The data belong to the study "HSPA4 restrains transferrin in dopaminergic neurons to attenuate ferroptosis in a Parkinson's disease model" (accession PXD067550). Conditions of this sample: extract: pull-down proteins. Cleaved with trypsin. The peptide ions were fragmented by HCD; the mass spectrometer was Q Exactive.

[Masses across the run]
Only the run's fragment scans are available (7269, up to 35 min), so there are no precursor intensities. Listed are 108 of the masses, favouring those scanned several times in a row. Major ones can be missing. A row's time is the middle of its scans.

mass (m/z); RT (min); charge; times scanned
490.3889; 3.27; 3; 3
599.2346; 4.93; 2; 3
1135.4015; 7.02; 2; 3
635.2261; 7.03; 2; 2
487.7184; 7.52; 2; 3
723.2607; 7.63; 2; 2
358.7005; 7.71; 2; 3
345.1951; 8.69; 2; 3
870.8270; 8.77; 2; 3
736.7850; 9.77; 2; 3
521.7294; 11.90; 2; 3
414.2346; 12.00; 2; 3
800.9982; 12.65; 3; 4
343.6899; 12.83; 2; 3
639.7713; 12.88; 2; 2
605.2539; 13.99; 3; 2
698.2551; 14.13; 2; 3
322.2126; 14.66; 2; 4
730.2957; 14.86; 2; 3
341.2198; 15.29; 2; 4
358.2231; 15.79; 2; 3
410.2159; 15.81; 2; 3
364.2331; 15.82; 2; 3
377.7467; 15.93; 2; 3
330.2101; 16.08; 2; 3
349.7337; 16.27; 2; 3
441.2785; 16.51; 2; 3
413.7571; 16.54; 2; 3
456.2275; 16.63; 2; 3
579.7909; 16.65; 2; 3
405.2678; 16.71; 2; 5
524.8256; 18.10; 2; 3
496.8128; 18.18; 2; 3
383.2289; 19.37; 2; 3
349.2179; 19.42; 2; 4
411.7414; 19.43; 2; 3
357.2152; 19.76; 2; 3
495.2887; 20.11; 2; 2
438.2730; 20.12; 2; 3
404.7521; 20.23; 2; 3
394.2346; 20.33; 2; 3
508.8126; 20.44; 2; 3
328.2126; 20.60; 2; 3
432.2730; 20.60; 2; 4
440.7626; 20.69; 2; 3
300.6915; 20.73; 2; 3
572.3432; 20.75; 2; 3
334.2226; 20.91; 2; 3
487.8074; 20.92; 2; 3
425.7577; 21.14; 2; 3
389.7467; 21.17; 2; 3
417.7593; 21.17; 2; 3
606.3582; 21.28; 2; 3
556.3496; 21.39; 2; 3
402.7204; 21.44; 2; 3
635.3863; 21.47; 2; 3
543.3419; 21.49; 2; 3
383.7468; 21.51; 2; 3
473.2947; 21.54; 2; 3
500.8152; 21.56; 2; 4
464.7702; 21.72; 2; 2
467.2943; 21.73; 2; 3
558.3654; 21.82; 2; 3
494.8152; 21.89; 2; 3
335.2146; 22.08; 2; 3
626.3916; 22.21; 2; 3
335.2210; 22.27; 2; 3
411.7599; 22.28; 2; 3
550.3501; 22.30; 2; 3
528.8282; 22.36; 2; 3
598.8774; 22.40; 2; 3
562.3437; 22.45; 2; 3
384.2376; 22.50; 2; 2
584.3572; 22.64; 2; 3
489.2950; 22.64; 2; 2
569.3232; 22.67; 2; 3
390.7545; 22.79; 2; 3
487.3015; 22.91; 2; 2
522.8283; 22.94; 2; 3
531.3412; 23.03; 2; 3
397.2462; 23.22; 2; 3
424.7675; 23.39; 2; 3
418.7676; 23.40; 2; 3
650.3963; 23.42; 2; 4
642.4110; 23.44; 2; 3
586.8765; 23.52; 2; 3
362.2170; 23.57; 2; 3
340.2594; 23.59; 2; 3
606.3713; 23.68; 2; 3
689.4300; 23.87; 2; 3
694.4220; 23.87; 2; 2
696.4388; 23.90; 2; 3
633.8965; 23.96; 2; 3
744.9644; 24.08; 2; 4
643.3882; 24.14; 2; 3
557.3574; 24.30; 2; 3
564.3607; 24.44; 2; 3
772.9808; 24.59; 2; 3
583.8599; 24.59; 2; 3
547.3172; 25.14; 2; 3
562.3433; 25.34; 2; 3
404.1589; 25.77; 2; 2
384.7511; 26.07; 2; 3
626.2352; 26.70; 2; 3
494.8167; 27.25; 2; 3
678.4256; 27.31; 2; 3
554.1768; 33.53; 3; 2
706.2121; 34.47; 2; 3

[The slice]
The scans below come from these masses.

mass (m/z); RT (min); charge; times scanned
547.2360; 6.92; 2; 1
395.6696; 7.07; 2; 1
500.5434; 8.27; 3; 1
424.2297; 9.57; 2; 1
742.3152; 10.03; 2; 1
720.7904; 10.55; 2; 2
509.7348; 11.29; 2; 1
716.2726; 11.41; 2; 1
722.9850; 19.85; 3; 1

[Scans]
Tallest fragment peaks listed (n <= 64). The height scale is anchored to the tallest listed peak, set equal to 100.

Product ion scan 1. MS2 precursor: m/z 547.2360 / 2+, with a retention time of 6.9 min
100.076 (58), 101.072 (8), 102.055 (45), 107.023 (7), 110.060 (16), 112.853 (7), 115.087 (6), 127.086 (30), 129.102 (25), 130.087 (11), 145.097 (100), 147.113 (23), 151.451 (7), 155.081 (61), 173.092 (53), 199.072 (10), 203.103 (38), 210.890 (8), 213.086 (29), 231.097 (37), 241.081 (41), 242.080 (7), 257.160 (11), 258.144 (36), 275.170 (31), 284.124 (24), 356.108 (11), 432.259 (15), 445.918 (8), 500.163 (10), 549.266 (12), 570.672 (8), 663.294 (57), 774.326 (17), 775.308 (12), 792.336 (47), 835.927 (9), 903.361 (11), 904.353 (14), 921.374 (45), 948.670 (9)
Explained peaks: 101.072 = Q immonium, 102.055 = E immonium, 129.102 = y1-H2O, 130.087 = y1-NH3, 145.097 = a2, 147.113 = y1, 155.081 = b2-H2O, 173.092 = b2, 203.103 = internal-TE-CO, 213.086 = internal-TE-H2O, 231.097 = internal-TE, 257.160 = y2-H2O, 258.144 = y2-NH3, 275.170 = y2, 284.124 = b3-H2O, 663.294 = y6, 774.326 = y7-H2O, 775.308 = y7-NH3, 792.336 = y7, 903.361 = y8-H2O, 904.353 = y8-NH3, 921.374 = y8
Candidate sequences: {"ATEEDGSEQK": 0.99}

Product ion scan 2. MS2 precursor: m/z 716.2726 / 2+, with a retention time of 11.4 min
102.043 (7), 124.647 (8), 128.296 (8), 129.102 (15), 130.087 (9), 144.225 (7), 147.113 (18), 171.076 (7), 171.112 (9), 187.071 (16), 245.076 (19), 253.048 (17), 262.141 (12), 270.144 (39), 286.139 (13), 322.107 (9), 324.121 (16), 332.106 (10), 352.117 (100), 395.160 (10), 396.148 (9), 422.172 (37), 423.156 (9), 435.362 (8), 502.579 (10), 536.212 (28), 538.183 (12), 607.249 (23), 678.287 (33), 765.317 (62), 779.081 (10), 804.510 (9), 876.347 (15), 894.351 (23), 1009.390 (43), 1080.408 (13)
Explained peaks: 129.102 = y1-H2O, 130.087 = y1-NH3, 147.113 = y1, 171.112 = internal-VA, 187.071 = internal-AD, 245.076 = internal-DE, 253.048 = b2, 262.141 = y2, 286.139 = internal-VAD, 322.107 = internal-C[+47.9847]VA, 324.121 = a3, 332.106 = internal-DES, 352.117 = b3, 395.160 = a4, 422.172 = y3, 423.156 = b4, 536.212 = y4, 538.183 = b5, 607.249 = y5, 678.287 = y6, 765.317 = y7, 876.347 = y8-H2O, 894.351 = y8, 1009.390 = y9, 1080.408 = y10
Candidate sequences: {"TC[+47.9847]VADESAANC[+57.0215]DK": 0.90}

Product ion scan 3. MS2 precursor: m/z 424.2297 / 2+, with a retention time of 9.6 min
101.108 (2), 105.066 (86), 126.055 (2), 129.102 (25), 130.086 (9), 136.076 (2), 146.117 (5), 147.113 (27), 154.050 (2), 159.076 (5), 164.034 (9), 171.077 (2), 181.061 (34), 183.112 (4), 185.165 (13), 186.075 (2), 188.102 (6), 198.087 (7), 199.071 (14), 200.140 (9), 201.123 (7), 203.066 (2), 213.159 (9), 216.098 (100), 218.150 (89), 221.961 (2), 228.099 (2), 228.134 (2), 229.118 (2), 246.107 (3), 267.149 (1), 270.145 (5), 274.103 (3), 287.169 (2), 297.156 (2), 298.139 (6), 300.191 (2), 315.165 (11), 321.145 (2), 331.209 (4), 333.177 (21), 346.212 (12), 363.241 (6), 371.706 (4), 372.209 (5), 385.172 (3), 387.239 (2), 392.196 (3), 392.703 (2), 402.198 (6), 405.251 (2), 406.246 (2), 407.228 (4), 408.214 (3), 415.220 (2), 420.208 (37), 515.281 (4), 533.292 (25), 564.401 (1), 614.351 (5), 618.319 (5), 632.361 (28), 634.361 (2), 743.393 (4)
Explained peaks: 101.108 = K immonium, 129.102 = y1-H2O, 130.086 = y1-NH3, 147.113 = y1, 185.165 = internal-VI-CO, 188.102 = a2, 198.087 = b2-H2O, 199.071 = b2-NH3, 200.140 = y2-H2O, 201.123 = y2-NH3, 203.066 = internal-SN[+0.9840], 213.159 = internal-VI, 216.098 = b2, 218.150 = y2, 228.134 = internal-QV, 267.149 = y5++, 274.103 = internal-SN[+0.9840]A, 287.169 = a3, 297.156 = b3-H2O, 298.139 = b3-NH3, 300.191 = internal-VIS, 315.165 = b3, 333.177 = y3, 371.706 = y7-H2O++, 402.198 = y4-H2O, 415.220 = parent-H2O++, 420.208 = y4, 515.281 = b5, 533.292 = y5, 614.351 = y6-H2O, 632.361 = y6, 743.393 = y7-NH3
Candidate sequences: {"SQVISN[+0.9840]AK": 0.99}

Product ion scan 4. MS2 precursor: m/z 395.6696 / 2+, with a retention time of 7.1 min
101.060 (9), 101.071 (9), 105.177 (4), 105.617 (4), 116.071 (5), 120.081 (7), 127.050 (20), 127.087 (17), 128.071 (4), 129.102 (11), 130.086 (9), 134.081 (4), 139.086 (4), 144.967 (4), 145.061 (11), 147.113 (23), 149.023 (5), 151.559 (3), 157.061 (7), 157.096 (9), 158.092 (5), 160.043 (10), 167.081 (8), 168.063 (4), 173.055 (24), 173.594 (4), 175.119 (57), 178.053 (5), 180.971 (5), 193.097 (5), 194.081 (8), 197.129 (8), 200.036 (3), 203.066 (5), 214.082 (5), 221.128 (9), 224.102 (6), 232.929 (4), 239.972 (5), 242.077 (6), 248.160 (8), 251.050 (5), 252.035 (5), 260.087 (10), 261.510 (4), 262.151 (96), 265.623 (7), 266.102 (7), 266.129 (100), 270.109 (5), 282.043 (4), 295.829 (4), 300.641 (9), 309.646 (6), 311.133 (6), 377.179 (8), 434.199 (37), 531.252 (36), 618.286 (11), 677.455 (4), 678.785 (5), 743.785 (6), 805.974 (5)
Explained peaks: 145.061 = a2, 158.092 = y1-NH3, 173.055 = b2, 175.119 = y1, 203.066 = internal-DS, 242.077 = b3-H2O, 260.087 = b3, 262.151 = y2, 266.129 = y5++, 270.109 = internal-PGD, 300.641 = y6-H2O++, 309.646 = y6++, 377.179 = y3, 434.199 = y4, 531.252 = y5, 618.286 = y6
Candidate sequences: {"GDSPGDSR": 0.98}

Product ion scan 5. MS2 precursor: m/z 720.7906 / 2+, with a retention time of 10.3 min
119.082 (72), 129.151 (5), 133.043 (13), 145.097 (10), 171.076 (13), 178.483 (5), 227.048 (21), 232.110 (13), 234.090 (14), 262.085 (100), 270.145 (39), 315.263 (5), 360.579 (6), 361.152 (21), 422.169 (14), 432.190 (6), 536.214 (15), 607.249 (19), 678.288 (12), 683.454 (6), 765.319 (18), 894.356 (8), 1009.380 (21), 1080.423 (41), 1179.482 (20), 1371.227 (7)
Compared with scan 2, this peptide measures about 9.04 Da heavier. Shared peaks include that scan's y3, y4, y5, y6, y7, y8, y9 and y10. Shifted by that mass: scan 2's b2 to 262.085, b3 to 361.152, b4 to 432.190.
Explained peaks: 133.043 = C(cam) immonium, 234.090 = a2, 262.085 = b2, 361.152 = b3, 422.169 = y3, 432.190 = b4, 536.214 = y4, 607.249 = y5, 678.288 = y6, 765.319 = y7, 894.356 = y8, 1009.380 = y9, 1080.423 = y10, 1179.482 = y11
Candidate sequences: {"TC[+57.0215]VADESAANC[+57.0215]DK": 0.99}

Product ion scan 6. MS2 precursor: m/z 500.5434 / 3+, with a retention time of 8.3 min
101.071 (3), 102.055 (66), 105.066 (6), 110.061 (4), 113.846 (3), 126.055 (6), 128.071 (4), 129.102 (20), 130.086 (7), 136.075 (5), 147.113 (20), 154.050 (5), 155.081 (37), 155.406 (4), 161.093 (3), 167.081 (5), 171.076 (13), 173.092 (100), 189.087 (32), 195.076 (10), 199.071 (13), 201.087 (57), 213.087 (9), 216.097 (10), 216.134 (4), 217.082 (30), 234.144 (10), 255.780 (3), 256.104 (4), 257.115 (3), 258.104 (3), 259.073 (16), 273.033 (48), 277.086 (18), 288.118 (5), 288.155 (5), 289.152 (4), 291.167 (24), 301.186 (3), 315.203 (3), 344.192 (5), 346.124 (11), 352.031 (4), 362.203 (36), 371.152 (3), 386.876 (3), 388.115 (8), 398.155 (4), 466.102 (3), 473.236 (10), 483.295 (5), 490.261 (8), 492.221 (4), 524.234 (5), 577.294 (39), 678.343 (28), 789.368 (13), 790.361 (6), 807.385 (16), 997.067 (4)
Explained peaks: 101.071 = Q immonium, 102.055 = E immonium, 129.102 = y1-H2O, 130.086 = y1-NH3, 147.113 = y1, 161.093 = internal-TS-CO, 171.076 = internal-TS-H2O, 173.092 = a2, 189.087 = internal-TS, 199.071 = internal-ES-H2O, 201.087 = b2, 216.097 = internal-SQ, 216.134 = y2-H2O, 217.082 = internal-ES, 234.144 = y2, 259.073 = internal-EM[+15.9949]-H2O, 277.086 = internal-EM[+15.9949], 288.118 = b3, 289.152 = y6++, 291.167 = y3, 344.192 = y4-H2O, 346.124 = internal-ESE, 362.203 = y4, 473.236 = y5-NH3, 490.261 = y5, 577.294 = y6, 678.343 = y7, 789.368 = y8-H2O, 790.361 = y8-NH3, 807.385 = y8
Candidate sequences: {"AESEEM[+15.9949]ETSQAGSK": 0.99}

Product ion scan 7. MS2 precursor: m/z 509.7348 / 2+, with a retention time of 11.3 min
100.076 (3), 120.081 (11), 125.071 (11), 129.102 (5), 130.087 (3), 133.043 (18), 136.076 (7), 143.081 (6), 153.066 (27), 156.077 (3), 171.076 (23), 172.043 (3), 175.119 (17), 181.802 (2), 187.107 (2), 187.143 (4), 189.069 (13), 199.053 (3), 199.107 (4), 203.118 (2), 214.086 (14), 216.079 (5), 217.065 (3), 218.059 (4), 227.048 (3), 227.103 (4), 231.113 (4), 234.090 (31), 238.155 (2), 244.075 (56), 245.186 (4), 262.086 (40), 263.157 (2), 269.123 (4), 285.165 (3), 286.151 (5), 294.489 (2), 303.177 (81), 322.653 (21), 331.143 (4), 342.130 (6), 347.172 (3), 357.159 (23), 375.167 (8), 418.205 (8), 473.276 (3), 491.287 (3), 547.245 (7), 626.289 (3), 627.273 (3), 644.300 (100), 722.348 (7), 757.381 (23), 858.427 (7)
Explained peaks: 133.043 = a1, 175.119 = y1, 199.107 = internal-PE-CO, 227.103 = internal-PE, 234.090 = a2, 244.075 = b2-H2O, 262.086 = b2, 285.165 = y2-H2O, 286.151 = y2-NH3, 303.177 = y2, 322.653 = y5++, 342.130 = internal-PED, 347.172 = a3, 357.159 = b3-H2O, 375.167 = b3, 418.205 = y3, 547.245 = y4, 626.289 = y5-H2O, 627.273 = y5-NH3, 644.300 = y5, 757.381 = y6, 858.427 = y7
Candidate sequences: {"C[+57.0215]TLPEDQR": 0.99}

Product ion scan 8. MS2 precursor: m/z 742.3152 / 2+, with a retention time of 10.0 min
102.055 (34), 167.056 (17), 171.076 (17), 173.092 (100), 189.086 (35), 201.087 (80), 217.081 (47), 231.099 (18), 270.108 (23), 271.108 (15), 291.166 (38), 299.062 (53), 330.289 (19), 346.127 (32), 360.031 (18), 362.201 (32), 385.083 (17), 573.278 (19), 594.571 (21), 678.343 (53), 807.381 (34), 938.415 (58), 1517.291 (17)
Compared with scan 6, this peptide measures about 15.99 Da lighter. Shared peaks include that scan's b2, y3, y4, y7 and y8.
Explained peaks: 102.055 = E immonium, 171.076 = internal-TS-H2O, 173.092 = a2, 189.086 = internal-TS, 201.087 = b2, 217.081 = internal-ES, 231.099 = internal-ET, 270.108 = b3-H2O, 291.166 = y3, 346.127 = internal-ESE, 362.201 = y4, 678.343 = y7, 807.381 = y8, 938.415 = y9
Candidate sequences: {"AESEEMETSQAGSK": 0.90}

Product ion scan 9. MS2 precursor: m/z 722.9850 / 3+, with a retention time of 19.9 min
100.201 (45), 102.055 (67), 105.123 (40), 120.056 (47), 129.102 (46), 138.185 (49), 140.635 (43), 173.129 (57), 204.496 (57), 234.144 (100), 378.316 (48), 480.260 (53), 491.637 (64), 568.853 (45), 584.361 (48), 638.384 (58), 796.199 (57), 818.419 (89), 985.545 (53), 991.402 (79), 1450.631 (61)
Explained peaks: 102.055 = E immonium, 129.102 = y1-H2O, 818.419 = y7
Candidate sequences: {"TAN[+0.9840]DAIQDMLC[+57.0215]DM[+15.9949]EGLPQK": 0.20, "TANDAIQ[+0.9840]DMLC[+57.0215]DM[+15.9949]EGLPQK": 0.05}

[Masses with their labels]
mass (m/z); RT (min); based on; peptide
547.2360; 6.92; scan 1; ATEEDGSEQK
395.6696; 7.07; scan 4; GDSPGDSR
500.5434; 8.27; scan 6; AESEEM[+15.9949]ETSQAGSK
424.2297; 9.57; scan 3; SQVISN[+0.9840]AK
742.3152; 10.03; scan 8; AESEEMETSQAGSK
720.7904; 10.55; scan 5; TC[+57.0215]VADESAANC[+57.0215]DK
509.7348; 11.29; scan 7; C[+57.0215]TLPEDQR
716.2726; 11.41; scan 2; TC[+47.9847]VADESAANC[+57.0215]DK
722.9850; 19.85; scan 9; TAN[+0.9840]DAIQDMLC[+57.0215]DM[+15.9949]EGLPQK (only a guess)